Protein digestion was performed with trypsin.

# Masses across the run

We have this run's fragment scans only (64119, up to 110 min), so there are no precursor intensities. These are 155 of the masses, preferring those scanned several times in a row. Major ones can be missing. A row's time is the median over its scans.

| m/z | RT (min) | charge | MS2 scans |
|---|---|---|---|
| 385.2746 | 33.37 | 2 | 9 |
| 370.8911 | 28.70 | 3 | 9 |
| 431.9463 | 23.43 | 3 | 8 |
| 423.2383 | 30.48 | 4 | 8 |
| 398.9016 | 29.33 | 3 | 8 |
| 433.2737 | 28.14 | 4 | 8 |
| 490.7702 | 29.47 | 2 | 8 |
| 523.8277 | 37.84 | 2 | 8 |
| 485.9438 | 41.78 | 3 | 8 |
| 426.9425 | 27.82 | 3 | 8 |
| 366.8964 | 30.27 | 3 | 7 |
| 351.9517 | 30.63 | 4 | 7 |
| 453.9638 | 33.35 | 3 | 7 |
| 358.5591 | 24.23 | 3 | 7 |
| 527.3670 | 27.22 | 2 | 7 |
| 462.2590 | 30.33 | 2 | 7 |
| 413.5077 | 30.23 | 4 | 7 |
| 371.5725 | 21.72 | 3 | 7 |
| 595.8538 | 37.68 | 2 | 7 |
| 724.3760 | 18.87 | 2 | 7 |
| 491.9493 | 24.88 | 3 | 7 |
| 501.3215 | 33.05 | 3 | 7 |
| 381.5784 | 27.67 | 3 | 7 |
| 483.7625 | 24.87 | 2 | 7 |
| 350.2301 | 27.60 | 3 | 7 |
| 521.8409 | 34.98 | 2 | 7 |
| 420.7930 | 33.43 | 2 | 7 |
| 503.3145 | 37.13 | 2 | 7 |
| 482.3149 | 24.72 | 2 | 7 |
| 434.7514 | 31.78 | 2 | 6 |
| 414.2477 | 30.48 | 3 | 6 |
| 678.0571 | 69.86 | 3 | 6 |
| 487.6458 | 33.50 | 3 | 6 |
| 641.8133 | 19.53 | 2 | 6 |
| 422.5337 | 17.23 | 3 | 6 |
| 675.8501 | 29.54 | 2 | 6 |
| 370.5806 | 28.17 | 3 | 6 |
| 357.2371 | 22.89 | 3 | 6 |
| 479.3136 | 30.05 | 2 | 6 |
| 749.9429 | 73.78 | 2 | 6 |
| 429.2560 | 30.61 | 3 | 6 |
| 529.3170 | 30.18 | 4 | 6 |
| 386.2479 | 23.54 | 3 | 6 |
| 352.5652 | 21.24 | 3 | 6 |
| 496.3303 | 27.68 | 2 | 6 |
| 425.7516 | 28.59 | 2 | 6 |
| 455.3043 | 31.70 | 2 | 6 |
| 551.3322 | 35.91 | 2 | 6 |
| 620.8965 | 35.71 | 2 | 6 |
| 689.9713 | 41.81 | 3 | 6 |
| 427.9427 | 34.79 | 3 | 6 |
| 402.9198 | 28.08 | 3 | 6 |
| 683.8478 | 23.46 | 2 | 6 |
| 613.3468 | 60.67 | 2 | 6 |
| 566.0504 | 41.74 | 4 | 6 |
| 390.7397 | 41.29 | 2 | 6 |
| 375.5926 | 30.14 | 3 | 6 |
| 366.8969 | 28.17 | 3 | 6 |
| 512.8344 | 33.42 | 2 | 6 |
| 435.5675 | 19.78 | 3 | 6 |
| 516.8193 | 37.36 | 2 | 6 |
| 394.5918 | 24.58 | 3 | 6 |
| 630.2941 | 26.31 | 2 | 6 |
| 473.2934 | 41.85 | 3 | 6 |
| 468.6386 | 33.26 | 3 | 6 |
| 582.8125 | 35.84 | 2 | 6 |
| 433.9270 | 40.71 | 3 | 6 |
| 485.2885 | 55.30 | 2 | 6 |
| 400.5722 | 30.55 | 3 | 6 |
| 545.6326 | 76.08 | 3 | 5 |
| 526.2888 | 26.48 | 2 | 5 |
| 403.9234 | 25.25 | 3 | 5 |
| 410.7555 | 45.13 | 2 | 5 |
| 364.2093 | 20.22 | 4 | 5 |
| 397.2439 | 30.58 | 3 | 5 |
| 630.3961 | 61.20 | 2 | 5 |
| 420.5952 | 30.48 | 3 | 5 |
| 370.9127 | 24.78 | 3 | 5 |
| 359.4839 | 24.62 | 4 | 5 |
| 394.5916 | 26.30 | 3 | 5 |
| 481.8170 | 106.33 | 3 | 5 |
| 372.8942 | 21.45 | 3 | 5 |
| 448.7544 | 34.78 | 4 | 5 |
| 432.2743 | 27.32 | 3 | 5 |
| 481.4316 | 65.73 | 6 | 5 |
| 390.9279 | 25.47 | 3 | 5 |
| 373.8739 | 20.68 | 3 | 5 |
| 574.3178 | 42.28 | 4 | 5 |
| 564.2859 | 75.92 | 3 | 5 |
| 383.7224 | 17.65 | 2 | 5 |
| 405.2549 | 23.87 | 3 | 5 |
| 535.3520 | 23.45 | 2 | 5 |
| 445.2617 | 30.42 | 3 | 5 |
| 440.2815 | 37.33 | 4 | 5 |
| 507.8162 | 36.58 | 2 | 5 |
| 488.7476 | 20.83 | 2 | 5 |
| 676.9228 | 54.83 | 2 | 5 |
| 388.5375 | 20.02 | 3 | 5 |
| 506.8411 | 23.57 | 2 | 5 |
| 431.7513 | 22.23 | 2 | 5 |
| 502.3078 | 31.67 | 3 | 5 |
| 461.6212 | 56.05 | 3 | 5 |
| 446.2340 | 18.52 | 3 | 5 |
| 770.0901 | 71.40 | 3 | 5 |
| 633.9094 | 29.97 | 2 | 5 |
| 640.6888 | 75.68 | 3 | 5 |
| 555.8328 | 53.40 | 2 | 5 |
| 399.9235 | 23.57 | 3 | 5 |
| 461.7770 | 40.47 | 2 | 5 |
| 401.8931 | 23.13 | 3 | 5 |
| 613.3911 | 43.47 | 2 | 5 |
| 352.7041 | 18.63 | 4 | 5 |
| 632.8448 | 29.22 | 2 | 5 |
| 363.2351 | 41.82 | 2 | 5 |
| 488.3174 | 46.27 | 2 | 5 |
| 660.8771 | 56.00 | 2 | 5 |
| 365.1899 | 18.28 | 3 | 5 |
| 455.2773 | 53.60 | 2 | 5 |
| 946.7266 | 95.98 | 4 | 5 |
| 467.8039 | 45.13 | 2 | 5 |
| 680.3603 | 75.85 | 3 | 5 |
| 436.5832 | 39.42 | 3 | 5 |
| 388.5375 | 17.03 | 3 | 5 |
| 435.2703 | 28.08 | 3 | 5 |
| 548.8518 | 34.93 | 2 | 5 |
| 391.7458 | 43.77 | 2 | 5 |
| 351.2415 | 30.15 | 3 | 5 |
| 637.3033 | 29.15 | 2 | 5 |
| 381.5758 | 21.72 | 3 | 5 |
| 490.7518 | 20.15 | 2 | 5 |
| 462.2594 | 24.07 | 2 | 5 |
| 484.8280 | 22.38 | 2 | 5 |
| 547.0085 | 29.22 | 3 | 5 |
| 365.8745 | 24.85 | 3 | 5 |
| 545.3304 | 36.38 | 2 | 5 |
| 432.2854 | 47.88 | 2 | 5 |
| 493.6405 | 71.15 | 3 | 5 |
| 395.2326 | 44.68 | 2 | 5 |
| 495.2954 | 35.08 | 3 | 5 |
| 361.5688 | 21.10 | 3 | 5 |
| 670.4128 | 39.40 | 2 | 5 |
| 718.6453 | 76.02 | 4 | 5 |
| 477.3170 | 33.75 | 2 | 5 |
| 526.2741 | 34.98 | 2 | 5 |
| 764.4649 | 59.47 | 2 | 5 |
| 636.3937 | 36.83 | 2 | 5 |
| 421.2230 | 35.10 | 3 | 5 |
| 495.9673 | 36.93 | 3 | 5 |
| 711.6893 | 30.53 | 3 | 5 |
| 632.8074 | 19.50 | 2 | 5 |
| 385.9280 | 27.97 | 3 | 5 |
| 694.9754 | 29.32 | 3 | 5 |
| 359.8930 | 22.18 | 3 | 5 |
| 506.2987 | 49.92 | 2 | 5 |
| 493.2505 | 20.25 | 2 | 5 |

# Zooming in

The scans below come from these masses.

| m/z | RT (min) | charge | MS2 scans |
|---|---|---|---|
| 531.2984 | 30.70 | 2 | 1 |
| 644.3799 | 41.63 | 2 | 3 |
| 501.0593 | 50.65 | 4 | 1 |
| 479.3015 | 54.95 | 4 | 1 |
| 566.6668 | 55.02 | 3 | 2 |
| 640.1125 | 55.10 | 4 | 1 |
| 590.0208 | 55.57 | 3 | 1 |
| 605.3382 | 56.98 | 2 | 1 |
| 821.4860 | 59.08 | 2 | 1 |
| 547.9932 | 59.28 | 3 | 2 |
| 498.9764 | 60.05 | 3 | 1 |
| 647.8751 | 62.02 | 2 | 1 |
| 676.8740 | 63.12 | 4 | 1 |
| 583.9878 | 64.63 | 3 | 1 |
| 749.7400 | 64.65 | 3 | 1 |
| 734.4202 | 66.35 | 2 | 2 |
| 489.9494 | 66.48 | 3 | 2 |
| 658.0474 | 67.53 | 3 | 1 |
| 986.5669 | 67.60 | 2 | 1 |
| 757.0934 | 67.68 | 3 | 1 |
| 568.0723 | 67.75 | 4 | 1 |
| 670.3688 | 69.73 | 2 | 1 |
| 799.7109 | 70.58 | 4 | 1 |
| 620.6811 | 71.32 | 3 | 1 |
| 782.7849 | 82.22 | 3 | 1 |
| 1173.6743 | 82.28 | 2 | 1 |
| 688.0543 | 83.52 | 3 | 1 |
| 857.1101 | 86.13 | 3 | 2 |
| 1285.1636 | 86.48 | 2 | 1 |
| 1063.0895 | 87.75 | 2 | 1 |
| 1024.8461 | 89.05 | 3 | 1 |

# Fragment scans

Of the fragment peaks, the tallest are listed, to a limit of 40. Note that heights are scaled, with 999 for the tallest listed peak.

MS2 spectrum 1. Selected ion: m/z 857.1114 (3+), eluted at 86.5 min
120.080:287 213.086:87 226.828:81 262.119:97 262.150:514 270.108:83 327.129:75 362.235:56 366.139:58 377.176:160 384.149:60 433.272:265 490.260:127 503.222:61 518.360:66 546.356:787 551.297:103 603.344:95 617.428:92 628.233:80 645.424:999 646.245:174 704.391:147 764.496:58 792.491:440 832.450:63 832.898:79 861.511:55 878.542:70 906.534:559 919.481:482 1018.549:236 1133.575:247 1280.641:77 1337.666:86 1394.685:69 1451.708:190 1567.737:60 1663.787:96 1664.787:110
Explained peaks: y2 = 262.15; y3 = 377.18; y4 = 490.26; y5 = 603.34; y6 = 704.39; y7 = 832.45; y8 = 919.48; y9 = 1018.55; y10 = 1133.58; y11 = 1280.64; y12 = 1337.67; y13 = 1394.69; y14 = 1451.71; y16 = 1663.79; b1 = 362.24; b2 = 433.27; b3 = 546.36; b4 = 645.42; b5 = 792.49; b6 = 906.53; a3 = 518.36; a4 = 617.43; a5 = 764.50; a6 = 878.54; int PD = 213.09; int FN = 262.12; int PDG = 270.11; int NPD = 327.13; int NPDG = 384.15; immonium F = 120.08; y16 iso1 = 1664.79
Rank 1: [TMTpro]-GALVFNPDGGGFDVSQTLLDSR, 99%

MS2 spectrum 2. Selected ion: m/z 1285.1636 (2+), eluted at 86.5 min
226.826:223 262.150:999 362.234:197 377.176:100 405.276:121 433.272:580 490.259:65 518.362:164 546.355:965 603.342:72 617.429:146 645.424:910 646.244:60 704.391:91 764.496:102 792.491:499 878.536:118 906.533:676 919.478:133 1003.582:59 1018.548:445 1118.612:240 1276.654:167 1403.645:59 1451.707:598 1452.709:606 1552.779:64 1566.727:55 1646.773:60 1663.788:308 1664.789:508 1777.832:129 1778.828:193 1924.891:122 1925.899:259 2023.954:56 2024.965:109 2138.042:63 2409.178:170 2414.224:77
Same neutral mass as scan 1, at another charge and at about the same time. The peaks in common include scan 1's y3, y4, y5, y6, y8, y9, y14 and y16.
Explained peaks: y2 = 262.15; y3 = 377.18; y4 = 490.26; y5 = 603.34; y6 = 704.39; y8 = 919.48; y9 = 1018.55; y14 = 1451.71; y15 = 1566.73; y16 = 1663.79; y17 = 1777.83; y18 = 1924.89; y19 = 2023.95; b1 = 362.23; b2 = 433.27; b3 = 546.36; b4 = 645.42; b5 = 792.49; b6 = 906.53; b7 = 1003.58; b8 = 1118.61; y16-NH3 = 1646.77; a2 = 405.28; a3 = 518.36; a4 = 617.43; a5 = 764.50; a6 = 878.54; precursor-NH3++ = 1276.65; y14 iso1 = 1452.71; y16 iso1 = 1664.79; y17 iso1 = 1778.83; y18 iso1 = 1925.90; y19 iso1 = 2024.97
Rank 1: [TMTpro]-GALVFNPDGGGFDVSQTLLDSR, 99%

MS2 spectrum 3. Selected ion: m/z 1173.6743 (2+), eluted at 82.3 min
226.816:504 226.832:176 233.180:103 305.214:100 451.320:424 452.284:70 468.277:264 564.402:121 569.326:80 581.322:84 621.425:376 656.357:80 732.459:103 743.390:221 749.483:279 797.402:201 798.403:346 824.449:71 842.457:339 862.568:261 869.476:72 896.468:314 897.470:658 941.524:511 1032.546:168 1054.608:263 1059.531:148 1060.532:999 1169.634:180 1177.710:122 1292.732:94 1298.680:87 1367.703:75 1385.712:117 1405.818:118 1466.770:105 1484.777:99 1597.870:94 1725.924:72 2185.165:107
Explained peaks: y1 = 451.32; y2 = 564.40; y3 = 621.43; y4 = 749.48; y5 = 862.57; y8 = 1177.71; y9 = 1292.73; y10 = 1405.82; b1 = 468.28; b2 = 569.33; b3 = 656.36; b4 = 743.39; b5 = 842.46; b6 = 941.52; b7 = 1054.61; b8 = 1169.63; b9 = 1298.68; b10 = 1385.71; b11 = 1484.78; b12 = 1597.87; b13 = 1725.92; y4-NH3 = 732.46; b5-H2O = 824.45; b10-H2O = 1367.70; b11-H2O = 1466.77; tag ion = 305.21
Rank 1: [TMTpro]-YTSSVVIDESVIQGIK[TMTpro], 99%

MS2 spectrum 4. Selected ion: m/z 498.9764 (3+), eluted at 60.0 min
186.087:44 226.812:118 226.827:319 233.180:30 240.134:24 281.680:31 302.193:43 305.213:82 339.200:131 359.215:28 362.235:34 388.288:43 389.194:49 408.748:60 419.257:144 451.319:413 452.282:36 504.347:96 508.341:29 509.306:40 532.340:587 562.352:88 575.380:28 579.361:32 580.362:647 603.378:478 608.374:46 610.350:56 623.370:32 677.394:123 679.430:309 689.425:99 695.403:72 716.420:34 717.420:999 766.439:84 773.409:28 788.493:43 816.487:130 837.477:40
Explained peaks: y1 = 451.32; y2 = 580.36; y3 = 679.43; b1 = 362.24; b2 = 419.26; b3 = 532.34; b4 = 603.38; b5 = 717.42; b6 = 816.49; y2-H2O = 562.35; y2-H2O++ = 281.68; a3 = 504.35; a4 = 575.38; a5 = 689.43; a6 = 788.49; int AN = 186.09; tag ion = 305.21
Rank 1: [TMTpro]-GGLANVVEK[TMTpro], 99%

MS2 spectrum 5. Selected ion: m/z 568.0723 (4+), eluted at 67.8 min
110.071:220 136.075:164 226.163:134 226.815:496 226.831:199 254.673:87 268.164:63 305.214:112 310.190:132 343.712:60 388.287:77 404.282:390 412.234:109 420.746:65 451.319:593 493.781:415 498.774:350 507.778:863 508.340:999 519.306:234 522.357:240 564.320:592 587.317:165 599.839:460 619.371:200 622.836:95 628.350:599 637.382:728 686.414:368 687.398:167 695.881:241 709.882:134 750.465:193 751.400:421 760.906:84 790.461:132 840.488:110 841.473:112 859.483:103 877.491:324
Explained peaks: y1 = 451.32; y1++ = 226.16; y2 = 508.34; y2++ = 254.67; y3 = 637.38; y4 = 750.47; b1 = 404.28; b2 = 519.31; b5 = 790.46; b6 = 877.49; b7++ = 507.78; b8++ = 564.32; b9++ = 599.84; b10++ = 628.35; b11++ = 709.88; y3-H2O = 619.37; y3-H2O++ = 310.19; b6-H2O = 859.48; b7-H2O++ = 498.77; b12-H2O++ = 751.40; immonium H = 110.07; immonium Y = 136.08; tag ion = 305.21
Rank 1: [TMTpro]-VDIGTSHIAGYTLEGK[TMTpro], 99%

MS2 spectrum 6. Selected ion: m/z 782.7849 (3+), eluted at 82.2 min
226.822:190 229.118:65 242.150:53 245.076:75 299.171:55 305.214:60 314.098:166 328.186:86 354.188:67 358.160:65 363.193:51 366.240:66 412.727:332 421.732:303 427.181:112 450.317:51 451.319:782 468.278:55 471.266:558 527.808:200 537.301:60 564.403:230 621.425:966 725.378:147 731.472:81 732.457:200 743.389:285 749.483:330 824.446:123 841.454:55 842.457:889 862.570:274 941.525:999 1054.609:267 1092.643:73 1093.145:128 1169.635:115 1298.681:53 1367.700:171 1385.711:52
Same neutral mass as scan 3, at another charge and at about the same time. Recurring here: scan 3's b8, b9, b10, y1, y2, y3, y4 and y5.
Explained peaks: y1 = 451.32; y2 = 564.40; y3 = 621.43; y4 = 749.48; y5 = 862.57; b1 = 468.28; b4 = 743.39; b5 = 842.46; b6 = 941.53; b7 = 1054.61; b8 = 1169.64; b9 = 1298.68; b10 = 1385.71; y4-H2O = 731.47; y4-NH3 = 732.46; b4-H2O = 725.38; b5-H2O = 824.45; b10-H2O = 1367.70; int ID = 229.12; int IQ = 242.15; int DE = 245.08; int IQG = 299.17; int VID = 328.19; int IDE = 358.16; tag ion = 305.21
Rank 1: [TMTpro]-YTSSVVIDESVIQGIK[TMTpro], 99%

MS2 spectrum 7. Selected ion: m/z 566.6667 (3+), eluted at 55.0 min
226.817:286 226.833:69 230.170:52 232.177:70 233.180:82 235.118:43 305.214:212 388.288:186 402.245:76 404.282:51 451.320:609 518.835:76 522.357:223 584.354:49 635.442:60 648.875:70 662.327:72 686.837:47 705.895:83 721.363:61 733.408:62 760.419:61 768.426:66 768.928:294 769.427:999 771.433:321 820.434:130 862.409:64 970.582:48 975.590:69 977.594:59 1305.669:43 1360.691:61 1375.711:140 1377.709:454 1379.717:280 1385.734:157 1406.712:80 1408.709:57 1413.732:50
Explained peaks: y3 = 402.25; y5 = 662.33; y7 = 862.41; b1 = 404.28; b4++ = 518.84; b5++ = 584.35; b6++ = 648.88; b7++ = 705.90; tag ion = 305.21
Rank 1: [TMTpro]-VK[TMTpro]AEMENLR, 90%

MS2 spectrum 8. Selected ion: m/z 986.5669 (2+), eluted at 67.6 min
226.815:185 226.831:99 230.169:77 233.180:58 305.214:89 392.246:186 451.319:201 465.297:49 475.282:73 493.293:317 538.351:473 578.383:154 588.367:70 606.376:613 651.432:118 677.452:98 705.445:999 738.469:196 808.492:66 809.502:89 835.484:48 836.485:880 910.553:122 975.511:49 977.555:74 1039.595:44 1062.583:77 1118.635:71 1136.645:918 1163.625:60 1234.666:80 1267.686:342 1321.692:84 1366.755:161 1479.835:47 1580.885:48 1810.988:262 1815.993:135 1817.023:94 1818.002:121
Explained peaks: y1 = 451.32; y2 = 538.35; y3 = 651.43; y4 = 738.47; y5 = 809.50; y6 = 910.55; y7 = 1039.60; y8 = 1136.65; y9 = 1267.69; y10 = 1366.76; y11 = 1479.84; y12 = 1580.89; b1 = 392.25; b2 = 493.29; b3 = 606.38; b4 = 705.45; b5 = 836.49; b7 = 1062.58; b8 = 1163.63; b9 = 1234.67; b10 = 1321.69; y8-H2O = 1118.64; b2-H2O = 475.28; b3-H2O = 588.37; a2 = 465.30; a3 = 578.38; a4 = 677.45; a5 = 808.49; precursor-H2O++ = 977.56; tag ion = 305.21
Rank 1: [TMTpro]-STIVMPETASISK[TMTpro], 99%

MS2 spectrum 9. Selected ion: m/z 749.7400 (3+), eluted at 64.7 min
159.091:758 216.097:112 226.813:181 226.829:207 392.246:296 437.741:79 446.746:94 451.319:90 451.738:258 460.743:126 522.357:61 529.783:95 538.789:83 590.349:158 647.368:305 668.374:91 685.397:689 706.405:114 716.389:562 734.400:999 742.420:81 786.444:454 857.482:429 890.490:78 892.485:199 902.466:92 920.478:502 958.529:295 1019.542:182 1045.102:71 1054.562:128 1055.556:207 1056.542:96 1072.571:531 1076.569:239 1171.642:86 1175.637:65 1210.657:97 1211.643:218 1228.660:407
Explained peaks: y6 = 685.40; y7 = 786.44; y8 = 857.48; y9 = 958.53; y10 = 1072.57; y11 = 1171.64; y12 = 1228.66; b1 = 392.25; b3 = 590.35; b4 = 647.37; b5 = 734.40; b6 = 920.48; b7 = 1019.54; b8 = 1076.57; b9 = 1175.64; y6-NH3 = 668.37; y10-H2O = 1054.56; y10-NH3 = 1055.56; y12-H2O = 1210.66; y12-NH3 = 1211.64; b5-H2O = 716.39; b6-H2O = 902.47; a5 = 706.41; a6 = 892.49; int NT = 216.10; immonium W = 159.09
Rank 1: [TMTpro]-SPTGSWVGVNTATPNTVVR, 99%

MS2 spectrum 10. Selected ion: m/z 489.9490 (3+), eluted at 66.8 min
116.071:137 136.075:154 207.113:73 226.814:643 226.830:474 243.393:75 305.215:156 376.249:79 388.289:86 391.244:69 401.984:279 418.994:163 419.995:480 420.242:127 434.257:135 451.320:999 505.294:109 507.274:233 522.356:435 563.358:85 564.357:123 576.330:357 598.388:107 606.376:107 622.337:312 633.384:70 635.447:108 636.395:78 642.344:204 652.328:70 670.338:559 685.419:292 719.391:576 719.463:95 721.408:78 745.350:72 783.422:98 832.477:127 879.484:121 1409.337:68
Explained peaks: y1 = 451.32; y2 = 598.39; y3 = 685.42; b1 = 420.24; b2 = 507.27; b3 = 670.34; b4 = 783.42; y4-NH3++ = 391.24; b3-H2O = 652.33; a3 = 642.34; immonium Y = 136.08; tag ion = 305.22
Rank 1: [TMTpro]-DSYISFK[TMTpro], 99%

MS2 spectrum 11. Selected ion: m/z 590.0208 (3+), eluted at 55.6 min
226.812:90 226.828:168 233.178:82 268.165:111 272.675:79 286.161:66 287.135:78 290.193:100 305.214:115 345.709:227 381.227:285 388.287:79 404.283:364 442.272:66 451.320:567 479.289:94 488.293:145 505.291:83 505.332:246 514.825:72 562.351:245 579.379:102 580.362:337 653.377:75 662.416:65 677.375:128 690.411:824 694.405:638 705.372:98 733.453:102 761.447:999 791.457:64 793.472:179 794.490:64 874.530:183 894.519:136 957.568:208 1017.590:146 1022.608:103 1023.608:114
Explained peaks: y1 = 451.32; y2 = 580.36; y3 = 694.41; y4 = 793.47; y5 = 894.52; b1 = 404.28; b2 = 505.33; b3 = 562.35; b4 = 690.41; b5 = 761.45; b6 = 874.53; y3-NH3 = 677.38; b7-H2O = 957.57; a4 = 662.42; a5 = 733.45; int TGQ = 287.14; tag ion = 305.21
Rank 1: [TMTpro]-VTGQALTVNEK[TMTpro], 99%

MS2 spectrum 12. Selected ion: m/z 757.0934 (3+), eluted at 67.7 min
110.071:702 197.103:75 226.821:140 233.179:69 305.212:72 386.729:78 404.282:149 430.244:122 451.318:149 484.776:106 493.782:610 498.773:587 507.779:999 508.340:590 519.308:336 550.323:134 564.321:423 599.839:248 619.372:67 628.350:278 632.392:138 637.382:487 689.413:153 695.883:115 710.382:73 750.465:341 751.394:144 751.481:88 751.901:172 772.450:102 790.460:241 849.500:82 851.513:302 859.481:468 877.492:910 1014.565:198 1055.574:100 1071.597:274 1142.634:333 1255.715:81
The same neutral mass as scan 5, in a different charge state and at about the same time. Shared peaks include scan 5's b7++, b8++, b9++, b10++, y1, y2, y3 and y4.
Explained peaks: y1 = 451.32; y2 = 508.34; y3 = 637.38; y4 = 750.47; y5 = 851.51; y7 = 1071.60; y8 = 1142.63; b1 = 404.28; b2 = 519.31; b3 = 632.39; b4 = 689.41; b5 = 790.46; b6 = 877.49; b7++ = 507.78; b8++ = 564.32; b9++ = 599.84; b10++ = 628.35; y3-H2O = 619.37; b5-H2O = 772.45; b6-H2O = 859.48; b7-H2O++ = 498.77; b12-H2O++ = 751.39; a6 = 849.50; immonium H = 110.07; tag ion = 305.21; b12-H2O++ iso1 = 751.90
Rank 1: [TMTpro]-VDIGTSHIAGYTLEGK[TMTpro], 99%

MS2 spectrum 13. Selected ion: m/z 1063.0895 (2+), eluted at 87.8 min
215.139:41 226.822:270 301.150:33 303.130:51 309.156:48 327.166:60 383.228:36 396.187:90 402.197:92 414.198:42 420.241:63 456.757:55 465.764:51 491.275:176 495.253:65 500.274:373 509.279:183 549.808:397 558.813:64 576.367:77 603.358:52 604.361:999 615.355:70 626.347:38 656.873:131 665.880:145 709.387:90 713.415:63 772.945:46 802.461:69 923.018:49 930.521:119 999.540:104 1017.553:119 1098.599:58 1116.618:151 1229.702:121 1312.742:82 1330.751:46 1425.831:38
Explained peaks: b1 = 420.24; b2 = 491.28; b3 = 604.36; b5 = 802.46; b6 = 930.52; b7 = 1017.55; b8 = 1116.62; b9 = 1229.70; b10 = 1330.75; b7-H2O = 999.54; b8-H2O = 1098.60; b10-H2O = 1312.74; b11-H2O = 1425.83; a3 = 576.37; int LT = 215.14; int SNV = 301.15; int TSN = 303.13; int PTQ-H2O = 309.16; int PTQ = 327.17; int AIPT = 383.23; int TSNV = 402.20; int PTQS = 414.20; int PTQSVL = 626.35
Rank 1: [TMTpro]-DAIPTQSVLTITSNVVY, 99%

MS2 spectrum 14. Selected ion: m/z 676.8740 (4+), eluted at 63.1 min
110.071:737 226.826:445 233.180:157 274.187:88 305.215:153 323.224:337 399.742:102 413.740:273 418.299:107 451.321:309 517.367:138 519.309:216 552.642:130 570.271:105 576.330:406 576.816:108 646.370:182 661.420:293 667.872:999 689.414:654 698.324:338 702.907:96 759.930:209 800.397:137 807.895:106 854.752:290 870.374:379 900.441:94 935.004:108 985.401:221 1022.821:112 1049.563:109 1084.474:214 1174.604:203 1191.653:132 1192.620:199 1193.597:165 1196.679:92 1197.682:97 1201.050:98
Explained peaks: y1 = 451.32; y8++ = 646.37; y9++ = 702.91; y10++ = 759.93; y11+++ = 552.64; y12+++ = 576.33; b1 = 418.30; b2 = 517.37; b7 = 1049.56; immonium H = 110.07; tag ion = 305.22
Rank 1: [TMTpro]-IVMQDSAHNLLNNDEVRK[TMTpro], 90%

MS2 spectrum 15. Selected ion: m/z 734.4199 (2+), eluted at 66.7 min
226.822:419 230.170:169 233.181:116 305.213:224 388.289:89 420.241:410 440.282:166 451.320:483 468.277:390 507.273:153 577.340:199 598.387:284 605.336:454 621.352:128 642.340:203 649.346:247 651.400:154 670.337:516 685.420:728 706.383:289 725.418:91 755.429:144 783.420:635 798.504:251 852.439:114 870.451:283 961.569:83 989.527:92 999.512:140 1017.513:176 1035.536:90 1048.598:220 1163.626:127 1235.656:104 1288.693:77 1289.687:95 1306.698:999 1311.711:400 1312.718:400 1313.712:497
The same neutral mass as scan 10, in a different charge state and at about the same time. Recurring here: that scan's b1, b2, b3, b4, y1, y2 and y3.
Explained peaks: y1 = 451.32; y2 = 598.39; y3 = 685.42; y4 = 798.50; y5 = 961.57; y6 = 1048.60; b1 = 420.24; b2 = 507.27; b3 = 670.34; b4 = 783.42; b5 = 870.45; b6 = 1017.51; b5-H2O = 852.44; b6-H2O = 999.51; a3 = 642.34; a4 = 755.43; a6 = 989.53; precursor-H2O++ = 725.42; tag ion = 305.21
Rank 1: [TMTpro]-DSYISFK[TMTpro], 99%

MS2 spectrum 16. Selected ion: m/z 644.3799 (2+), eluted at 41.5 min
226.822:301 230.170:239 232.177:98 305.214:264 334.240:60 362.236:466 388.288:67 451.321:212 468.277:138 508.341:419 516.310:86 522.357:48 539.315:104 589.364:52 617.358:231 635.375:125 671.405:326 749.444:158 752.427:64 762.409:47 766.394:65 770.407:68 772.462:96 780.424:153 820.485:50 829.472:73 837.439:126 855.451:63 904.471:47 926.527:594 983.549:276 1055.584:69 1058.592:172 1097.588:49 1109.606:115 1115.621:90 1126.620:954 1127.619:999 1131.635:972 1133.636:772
Explained peaks: y1 = 451.32; y2 = 508.34; y3 = 671.41; y5 = 829.47; y6 = 926.53; b1 = 362.24; b3 = 516.31; b4 = 617.36; b5 = 780.42; b6 = 837.44; b5-H2O = 762.41; a1 = 334.24; a4 = 589.36; a5 = 752.43; precursor-H2O++ = 635.38; tag ion = 305.21
Rank 1: [TMTpro]-GPGTYGK[TMTpro], 99%

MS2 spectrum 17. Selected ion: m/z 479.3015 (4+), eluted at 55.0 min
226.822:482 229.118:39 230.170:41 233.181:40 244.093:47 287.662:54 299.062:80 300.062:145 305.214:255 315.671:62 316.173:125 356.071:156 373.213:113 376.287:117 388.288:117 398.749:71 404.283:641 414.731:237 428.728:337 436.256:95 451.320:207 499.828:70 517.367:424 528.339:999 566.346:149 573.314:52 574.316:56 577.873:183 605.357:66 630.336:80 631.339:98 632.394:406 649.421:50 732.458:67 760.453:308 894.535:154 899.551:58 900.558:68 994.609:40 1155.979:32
Explained peaks: y1 = 451.32; y2 = 566.35; y3++ = 499.83; y4++ = 528.34; y5++ = 577.87; b1 = 404.28; b2 = 517.37; b3 = 632.39; b4 = 760.45; a1 = 376.29; a4 = 732.46; int ID = 229.12; int DQ = 244.09; int GK[TMTpro]D = 605.36; tag ion = 305.21
Rank 1: [TMTpro]-VIDQVGK[TMTpro]DK[TMTpro], 99%

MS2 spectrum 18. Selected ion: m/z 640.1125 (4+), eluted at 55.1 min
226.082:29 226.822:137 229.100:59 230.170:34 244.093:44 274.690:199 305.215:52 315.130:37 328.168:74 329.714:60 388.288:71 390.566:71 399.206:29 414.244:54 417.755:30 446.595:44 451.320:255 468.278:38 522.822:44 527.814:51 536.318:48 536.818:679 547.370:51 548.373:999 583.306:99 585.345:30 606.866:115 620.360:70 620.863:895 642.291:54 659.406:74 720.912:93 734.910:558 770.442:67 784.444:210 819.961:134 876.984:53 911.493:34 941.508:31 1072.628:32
Explained peaks: y1 = 451.32; y2 = 548.37; y2++ = 274.69; b1 = 468.28; b2 = 583.31; b4 = 1072.63; b4++ = 536.82; b5++ = 585.35; b6++ = 620.86; b8++ = 734.91; b9++ = 784.44; b10++ = 819.96; b11++ = 876.98; b12++ = 941.51; y3-NH3 = 659.41; b4-H2O++ = 527.81; int NE-H2O = 226.08; int PM = 229.10; int NE = 244.09; int ANE = 315.13; int PMV = 328.17; int APMV = 399.21; int PMVANE = 642.29; tag ion = 305.22
Rank 1: [TMTpro]-YDGK[TMTpro]PAPMVANEQPK[TMTpro], 99%

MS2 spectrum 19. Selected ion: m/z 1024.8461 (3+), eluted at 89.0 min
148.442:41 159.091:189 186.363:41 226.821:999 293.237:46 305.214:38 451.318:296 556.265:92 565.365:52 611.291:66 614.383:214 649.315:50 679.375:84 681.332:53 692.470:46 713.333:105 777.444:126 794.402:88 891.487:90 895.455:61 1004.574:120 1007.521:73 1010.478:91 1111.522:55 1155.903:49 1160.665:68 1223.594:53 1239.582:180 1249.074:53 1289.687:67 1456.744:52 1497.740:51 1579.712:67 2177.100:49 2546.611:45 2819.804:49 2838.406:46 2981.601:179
Explained peaks: y1 = 451.32; y2 = 614.38; y3 = 777.44; y4 = 891.49; y5 = 1004.57; y7 = 1160.67; b3 = 679.38; b4 = 794.40; b5 = 895.46; b6 = 1010.48; b7 = 1111.52; b8 = 1239.58; immonium W = 159.09; tag ion = 305.21
Rank 1: [TMTpro]-M[Oxidation]NIDTDTQWATWEGVLNYYK[TMTpro], 99%

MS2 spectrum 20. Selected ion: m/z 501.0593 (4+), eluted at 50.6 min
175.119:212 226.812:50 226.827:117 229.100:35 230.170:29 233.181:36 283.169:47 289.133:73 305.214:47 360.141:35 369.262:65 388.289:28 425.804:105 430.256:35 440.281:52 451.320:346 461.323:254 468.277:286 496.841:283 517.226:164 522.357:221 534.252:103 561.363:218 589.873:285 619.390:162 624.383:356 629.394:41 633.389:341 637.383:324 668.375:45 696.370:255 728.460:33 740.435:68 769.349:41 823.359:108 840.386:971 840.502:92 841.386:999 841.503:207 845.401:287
Explained peaks: y1 = 451.32; y2 = 522.36; y3 = 637.38; b1++ = 369.26; b2++ = 425.80; b3++ = 461.32; b4++ = 496.84; b5++ = 561.36; b6++ = 589.87; b7++ = 633.39; b9++ = 740.44; b7-H2O++ = 624.38; tag ion = 305.21
Rank 1: [TMTpro]-K[TMTpro]LAAEGSVDAK[TMTpro], 99%

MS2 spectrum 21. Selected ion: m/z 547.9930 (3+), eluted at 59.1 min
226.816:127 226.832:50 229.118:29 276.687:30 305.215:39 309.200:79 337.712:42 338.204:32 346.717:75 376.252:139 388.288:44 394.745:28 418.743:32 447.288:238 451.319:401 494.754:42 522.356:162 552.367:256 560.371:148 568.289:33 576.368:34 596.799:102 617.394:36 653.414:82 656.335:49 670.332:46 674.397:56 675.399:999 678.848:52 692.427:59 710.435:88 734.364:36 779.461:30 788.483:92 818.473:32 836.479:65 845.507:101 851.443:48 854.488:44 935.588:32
Explained peaks: y1 = 451.32; y2 = 552.37; y2++ = 276.69; y3 = 653.41; y4 = 710.44; y6 = 854.49; b1 = 376.25; b2 = 447.29; b3 = 560.37; b4 = 675.40; b5 = 788.48; b6 = 845.51; y4-H2O = 692.43; y4-H2O++ = 346.72; y5-H2O = 779.46; y6-H2O = 836.48; y6-H2O++ = 418.74; int LD = 229.12; tag ion = 305.22
Rank 1: [TMTpro]-AALDLGSGTTK[TMTpro], 99%

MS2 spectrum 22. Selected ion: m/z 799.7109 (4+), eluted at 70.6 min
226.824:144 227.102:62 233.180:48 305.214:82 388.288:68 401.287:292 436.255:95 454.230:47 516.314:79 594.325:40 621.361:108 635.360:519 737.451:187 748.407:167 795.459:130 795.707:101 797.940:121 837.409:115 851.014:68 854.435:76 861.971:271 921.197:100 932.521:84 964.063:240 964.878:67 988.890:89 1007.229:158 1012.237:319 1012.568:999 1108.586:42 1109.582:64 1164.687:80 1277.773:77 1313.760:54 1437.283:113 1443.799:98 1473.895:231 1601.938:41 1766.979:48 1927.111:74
Explained peaks: y3 = 401.29; y4 = 516.31; y7 = 1164.69; y8 = 1277.77; y10 = 1473.90; y10++ = 737.45; y12++ = 851.01; y14 = 1927.11; y14++ = 964.06; b1 = 436.26; b3 = 594.33; b5 = 837.41; b6++ = 635.36; b8++ = 748.41; b9++ = 797.94; b10++ = 861.97; b17+++ = 932.52; precursor-NH3++++ = 795.46; int PE = 227.10; int PEVQ = 454.23; tag ion = 305.21; precursor-NH3++++ iso1 = 795.71
Rank 1: [TMTpro]-MGTNEK[TMTpro]PEVQPVISK[TMTpro]EDLLR, 99%

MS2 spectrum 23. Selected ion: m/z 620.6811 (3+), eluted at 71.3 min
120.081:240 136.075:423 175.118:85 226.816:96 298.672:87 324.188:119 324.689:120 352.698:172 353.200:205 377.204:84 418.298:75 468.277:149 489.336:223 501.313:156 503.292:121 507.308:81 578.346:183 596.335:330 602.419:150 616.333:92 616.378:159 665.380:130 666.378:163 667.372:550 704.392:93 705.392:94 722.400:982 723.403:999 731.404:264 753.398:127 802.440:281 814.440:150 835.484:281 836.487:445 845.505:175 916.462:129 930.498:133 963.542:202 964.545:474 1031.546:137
Explained peaks: y1 = 175.12; y5 = 501.31; y7 = 753.40; y7++ = 377.20; y8 = 916.46; b1 = 418.30; b2 = 489.34; b3 = 602.42; b5 = 845.51; immonium Y = 136.08
Rank 1: [TMTpro]-LAIQDVYHDAVGVR, 99%

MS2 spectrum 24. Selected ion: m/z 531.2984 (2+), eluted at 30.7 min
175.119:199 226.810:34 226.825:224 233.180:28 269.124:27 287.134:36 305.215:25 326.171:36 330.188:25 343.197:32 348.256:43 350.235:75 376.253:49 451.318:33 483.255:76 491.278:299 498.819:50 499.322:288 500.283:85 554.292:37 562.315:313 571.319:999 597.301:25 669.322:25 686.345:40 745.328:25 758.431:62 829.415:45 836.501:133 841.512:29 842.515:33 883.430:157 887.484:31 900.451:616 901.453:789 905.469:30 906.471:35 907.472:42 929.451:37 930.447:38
Explained peaks: y1 = 175.12; y4 = 500.28; y5 = 571.32; y6 = 686.35; b1 = 376.25; b2 = 491.28; b3 = 562.32; b5 = 758.43; b6 = 887.48; y2-NH3 = 287.13; y4-NH3 = 483.26; y5-NH3 = 554.29; y6-NH3 = 669.32; a1 = 348.26; int PVE = 326.17; tag ion = 305.22
Rank 1: [TMTpro]-ADAPVER, 99%

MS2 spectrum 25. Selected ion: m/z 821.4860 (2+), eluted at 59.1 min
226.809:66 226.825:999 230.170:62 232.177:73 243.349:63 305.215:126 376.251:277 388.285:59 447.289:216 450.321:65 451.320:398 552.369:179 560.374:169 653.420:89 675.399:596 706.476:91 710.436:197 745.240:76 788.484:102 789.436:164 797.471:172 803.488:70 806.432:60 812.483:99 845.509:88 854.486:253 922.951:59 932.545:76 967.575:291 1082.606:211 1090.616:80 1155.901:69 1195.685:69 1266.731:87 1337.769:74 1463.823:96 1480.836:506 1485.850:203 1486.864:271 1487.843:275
Same neutral mass as scan 21, at another charge and at about the same time. Recurring here: scan 21's b4, b5, b6, y1, y2, y3, y4 and y6.
Explained peaks: y1 = 451.32; y2 = 552.37; y3 = 653.42; y4 = 710.44; y5 = 797.47; y6 = 854.49; y7 = 967.58; y8 = 1082.61; y9 = 1195.69; y10 = 1266.73; b1 = 376.25; b2 = 447.29; b3 = 560.37; b4 = 675.40; b5 = 788.48; b6 = 845.51; b7 = 932.55; b9 = 1090.62; precursor-H2O++ = 812.48; tag ion = 305.22
Rank 1: [TMTpro]-AALDLGSGTTK[TMTpro], 99%

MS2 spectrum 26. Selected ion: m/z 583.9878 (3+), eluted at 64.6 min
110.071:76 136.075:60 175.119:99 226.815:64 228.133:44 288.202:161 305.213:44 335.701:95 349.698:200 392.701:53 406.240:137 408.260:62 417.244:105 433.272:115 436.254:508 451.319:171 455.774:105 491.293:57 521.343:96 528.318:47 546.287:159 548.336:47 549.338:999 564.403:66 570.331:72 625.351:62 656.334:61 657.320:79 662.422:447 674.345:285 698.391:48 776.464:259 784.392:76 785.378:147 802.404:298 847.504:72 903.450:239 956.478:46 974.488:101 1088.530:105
Explained peaks: y1 = 175.12; y2 = 288.20; y3 = 417.24; y4 = 546.29; y5 = 674.35; y6 = 802.40; y7 = 903.45; y8 = 974.49; y9 = 1088.53; b1 = 436.25; b2 = 549.34; b3 = 662.42; b4 = 776.46; b5 = 847.50; y5-H2O = 656.33; y5-NH3 = 657.32; y6-H2O = 784.39; y6-NH3 = 785.38; y6-H2O++ = 392.70; y8-H2O = 956.48; a1 = 408.26; a2 = 521.34; int IN = 228.13; tag ion = 305.21
Rank 1: [TMTpro]-MLINATQQEELR, 99%

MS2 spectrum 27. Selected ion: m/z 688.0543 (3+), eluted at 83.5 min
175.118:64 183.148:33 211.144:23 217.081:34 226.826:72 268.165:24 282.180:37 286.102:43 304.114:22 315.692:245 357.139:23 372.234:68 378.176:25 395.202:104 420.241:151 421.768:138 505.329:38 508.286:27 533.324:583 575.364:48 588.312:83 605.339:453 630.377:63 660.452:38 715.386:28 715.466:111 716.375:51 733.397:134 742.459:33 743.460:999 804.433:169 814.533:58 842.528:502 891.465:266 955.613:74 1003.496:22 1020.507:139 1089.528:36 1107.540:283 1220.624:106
Explained peaks: y1 = 175.12; y3 = 395.20; y4 = 508.29; y5 = 605.34; y6 = 733.40; y7 = 804.43; y8 = 891.47; y9 = 1020.51; y10 = 1107.54; y11 = 1220.62; b1 = 420.24; b2 = 533.32; b3 = 630.38; b4 = 743.46; b5 = 842.53; b6 = 955.61; y3-NH3 = 378.18; y5-NH3 = 588.31; y6-NH3 = 716.38; y10-H2O = 1089.53; a2 = 505.33; a4 = 715.47; a5 = 814.53; int LP-CO = 183.15; int LP = 211.14; int SE = 217.08; int PIG = 268.17; int SES-H2O = 286.10; int SES = 304.11
Rank 1: [TMTpro]-DLPLVLSESAQPIGYR, 99%

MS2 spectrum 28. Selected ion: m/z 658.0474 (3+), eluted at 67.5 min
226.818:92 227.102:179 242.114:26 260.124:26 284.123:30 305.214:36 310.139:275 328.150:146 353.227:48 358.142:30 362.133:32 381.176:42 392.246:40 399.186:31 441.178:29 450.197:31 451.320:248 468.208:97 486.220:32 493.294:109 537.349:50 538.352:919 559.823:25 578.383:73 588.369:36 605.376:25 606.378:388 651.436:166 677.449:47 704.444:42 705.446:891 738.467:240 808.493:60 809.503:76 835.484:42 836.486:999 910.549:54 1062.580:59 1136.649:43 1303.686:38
The same neutral mass as scan 8, in a different charge state and at about the same time. Shared peaks include scan 8's b7, y1, y2, y3, y4, y5, y6 and y8.
Explained peaks: y1 = 451.32; y2 = 538.35; y3 = 651.44; y4 = 738.47; y5 = 809.50; y6 = 910.55; y8 = 1136.65; b1 = 392.25; b2 = 493.29; b3 = 606.38; b4 = 705.45; b5 = 836.49; b7 = 1062.58; y8-H2O++ = 559.82; b3-H2O = 588.37; b10-H2O = 1303.69; a3 = 578.38; a4 = 677.45; a5 = 808.49; int PE = 227.10; int TAS-H2O = 242.11; int TAS = 260.12; int PET-H2O = 310.14; int PET = 328.15; int MPE = 358.14; int PETA = 399.19; int PETAS = 486.22; tag ion = 305.21
Rank 1: [TMTpro]-STIVMPETASISK[TMTpro], 99%

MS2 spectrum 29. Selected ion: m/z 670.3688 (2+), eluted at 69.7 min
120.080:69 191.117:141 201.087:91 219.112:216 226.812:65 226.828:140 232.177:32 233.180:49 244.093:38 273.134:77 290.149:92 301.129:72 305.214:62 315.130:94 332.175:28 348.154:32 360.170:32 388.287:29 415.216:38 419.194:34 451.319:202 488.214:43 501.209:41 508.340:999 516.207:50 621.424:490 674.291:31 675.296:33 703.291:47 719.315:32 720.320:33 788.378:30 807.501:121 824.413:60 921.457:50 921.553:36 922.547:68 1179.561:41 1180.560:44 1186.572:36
Explained peaks: y1 = 451.32; y2 = 508.34; y3 = 621.42; y4 = 807.50; y5 = 921.55; b2 = 219.11; b3 = 290.15; b4 = 419.19; b6 = 719.32; b5-NH3 = 516.21; a2 = 191.12; int AE = 201.09; int EN = 244.09; int NW-CO = 273.13; int NW = 301.13; int AEN = 315.13; int FAE = 348.15; int AENW = 501.21; immonium F = 120.08; tag ion = 305.21
Rank 1: AFAENWLGK[TMTpro], 99%

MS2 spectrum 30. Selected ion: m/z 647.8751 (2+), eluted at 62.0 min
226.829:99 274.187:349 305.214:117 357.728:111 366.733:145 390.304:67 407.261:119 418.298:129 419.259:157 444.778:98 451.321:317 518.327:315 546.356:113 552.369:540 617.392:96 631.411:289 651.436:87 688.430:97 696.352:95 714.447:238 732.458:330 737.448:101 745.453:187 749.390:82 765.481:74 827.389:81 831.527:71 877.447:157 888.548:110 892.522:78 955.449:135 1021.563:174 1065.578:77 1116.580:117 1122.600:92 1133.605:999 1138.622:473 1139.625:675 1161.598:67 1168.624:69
Explained peaks: y2 = 274.19; y7 = 749.39; y8 = 877.45; b1 = 418.30; b2 = 546.36; b3 = 617.39; b4 = 688.43; b5 = 745.45; b6 = 892.52; b7 = 1021.56; a1 = 390.30; tag ion = 305.21
Rank 1: [TMTpro]-LQAAGFEVR, 99%
Likely interfering peptide: [TMTpro]-NVLTVGASENVTK[TMTpro], 3+, precursor 647.38. Ions: y1 = 451.32; b2 = 518.33; y2 = 552.37; b3 = 631.41; y3 = 651.44; b4 = 732.46; y4 = 765.48; b5 = 831.53; b6 = 888.55

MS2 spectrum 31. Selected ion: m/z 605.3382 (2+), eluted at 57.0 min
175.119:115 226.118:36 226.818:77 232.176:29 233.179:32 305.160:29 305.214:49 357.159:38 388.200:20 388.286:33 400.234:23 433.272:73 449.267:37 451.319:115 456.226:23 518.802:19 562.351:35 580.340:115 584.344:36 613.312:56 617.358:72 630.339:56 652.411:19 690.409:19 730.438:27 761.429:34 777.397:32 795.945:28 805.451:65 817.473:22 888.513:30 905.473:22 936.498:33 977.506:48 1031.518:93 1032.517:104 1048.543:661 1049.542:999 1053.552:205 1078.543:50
Explained peaks: y1 = 175.12; y5 = 630.34; b1 = 433.27; b2 = 580.34; b4 = 805.45; b5 = 936.50; y3-NH3 = 388.20; y5-NH3 = 613.31; tag ion = 305.21
Rank 1: [TMTpro]-QFPQMVR, 99%

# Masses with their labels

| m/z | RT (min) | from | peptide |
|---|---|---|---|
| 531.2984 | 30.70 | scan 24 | [TMTpro]-ADAPVER |
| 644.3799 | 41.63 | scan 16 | [TMTpro]-GPGTYGK[TMTpro] |
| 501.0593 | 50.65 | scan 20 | [TMTpro]-K[TMTpro]LAAEGSVDAK[TMTpro] |
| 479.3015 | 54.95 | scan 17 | [TMTpro]-VIDQVGK[TMTpro]DK[TMTpro] |
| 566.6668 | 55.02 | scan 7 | [TMTpro]-VK[TMTpro]AEMENLR |
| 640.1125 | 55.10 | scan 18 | [TMTpro]-YDGK[TMTpro]PAPMVANEQPK[TMTpro] |
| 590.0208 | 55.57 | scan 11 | [TMTpro]-VTGQALTVNEK[TMTpro] |
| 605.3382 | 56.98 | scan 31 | [TMTpro]-QFPQMVR |
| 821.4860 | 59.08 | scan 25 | [TMTpro]-AALDLGSGTTK[TMTpro] |
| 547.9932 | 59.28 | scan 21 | [TMTpro]-AALDLGSGTTK[TMTpro] |
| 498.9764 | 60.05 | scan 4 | [TMTpro]-GGLANVVEK[TMTpro] |
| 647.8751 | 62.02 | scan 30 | [TMTpro]-LQAAGFEVR |
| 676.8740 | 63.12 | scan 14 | [TMTpro]-IVMQDSAHNLLNNDEVRK[TMTpro] |
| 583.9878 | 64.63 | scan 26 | [TMTpro]-MLINATQQEELR |
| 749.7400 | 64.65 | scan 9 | [TMTpro]-SPTGSWVGVNTATPNTVVR |
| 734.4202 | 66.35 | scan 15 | [TMTpro]-DSYISFK[TMTpro] |
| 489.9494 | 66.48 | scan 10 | [TMTpro]-DSYISFK[TMTpro] |
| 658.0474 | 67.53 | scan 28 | [TMTpro]-STIVMPETASISK[TMTpro] |
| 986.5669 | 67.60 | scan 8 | [TMTpro]-STIVMPETASISK[TMTpro] |
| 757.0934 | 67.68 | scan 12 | [TMTpro]-VDIGTSHIAGYTLEGK[TMTpro] |
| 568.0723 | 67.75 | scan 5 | [TMTpro]-VDIGTSHIAGYTLEGK[TMTpro] |
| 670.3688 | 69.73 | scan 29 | AFAENWLGK[TMTpro] |
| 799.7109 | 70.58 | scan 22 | [TMTpro]-MGTNEK[TMTpro]PEVQPVISK[TMTpro]EDLLR |
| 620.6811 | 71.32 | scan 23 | [TMTpro]-LAIQDVYHDAVGVR |
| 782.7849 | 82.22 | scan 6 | [TMTpro]-YTSSVVIDESVIQGIK[TMTpro] |
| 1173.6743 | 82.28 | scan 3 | [TMTpro]-YTSSVVIDESVIQGIK[TMTpro] |
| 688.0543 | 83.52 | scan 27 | [TMTpro]-DLPLVLSESAQPIGYR |
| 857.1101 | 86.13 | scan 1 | [TMTpro]-GALVFNPDGGGFDVSQTLLDSR |
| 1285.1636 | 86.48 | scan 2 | [TMTpro]-GALVFNPDGGGFDVSQTLLDSR |
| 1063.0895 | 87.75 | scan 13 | [TMTpro]-DAIPTQSVLTITSNVVY |
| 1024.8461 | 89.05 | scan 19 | [TMTpro]-M[Oxidation]NIDTDTQWATWEGVLNYYK[TMTpro] |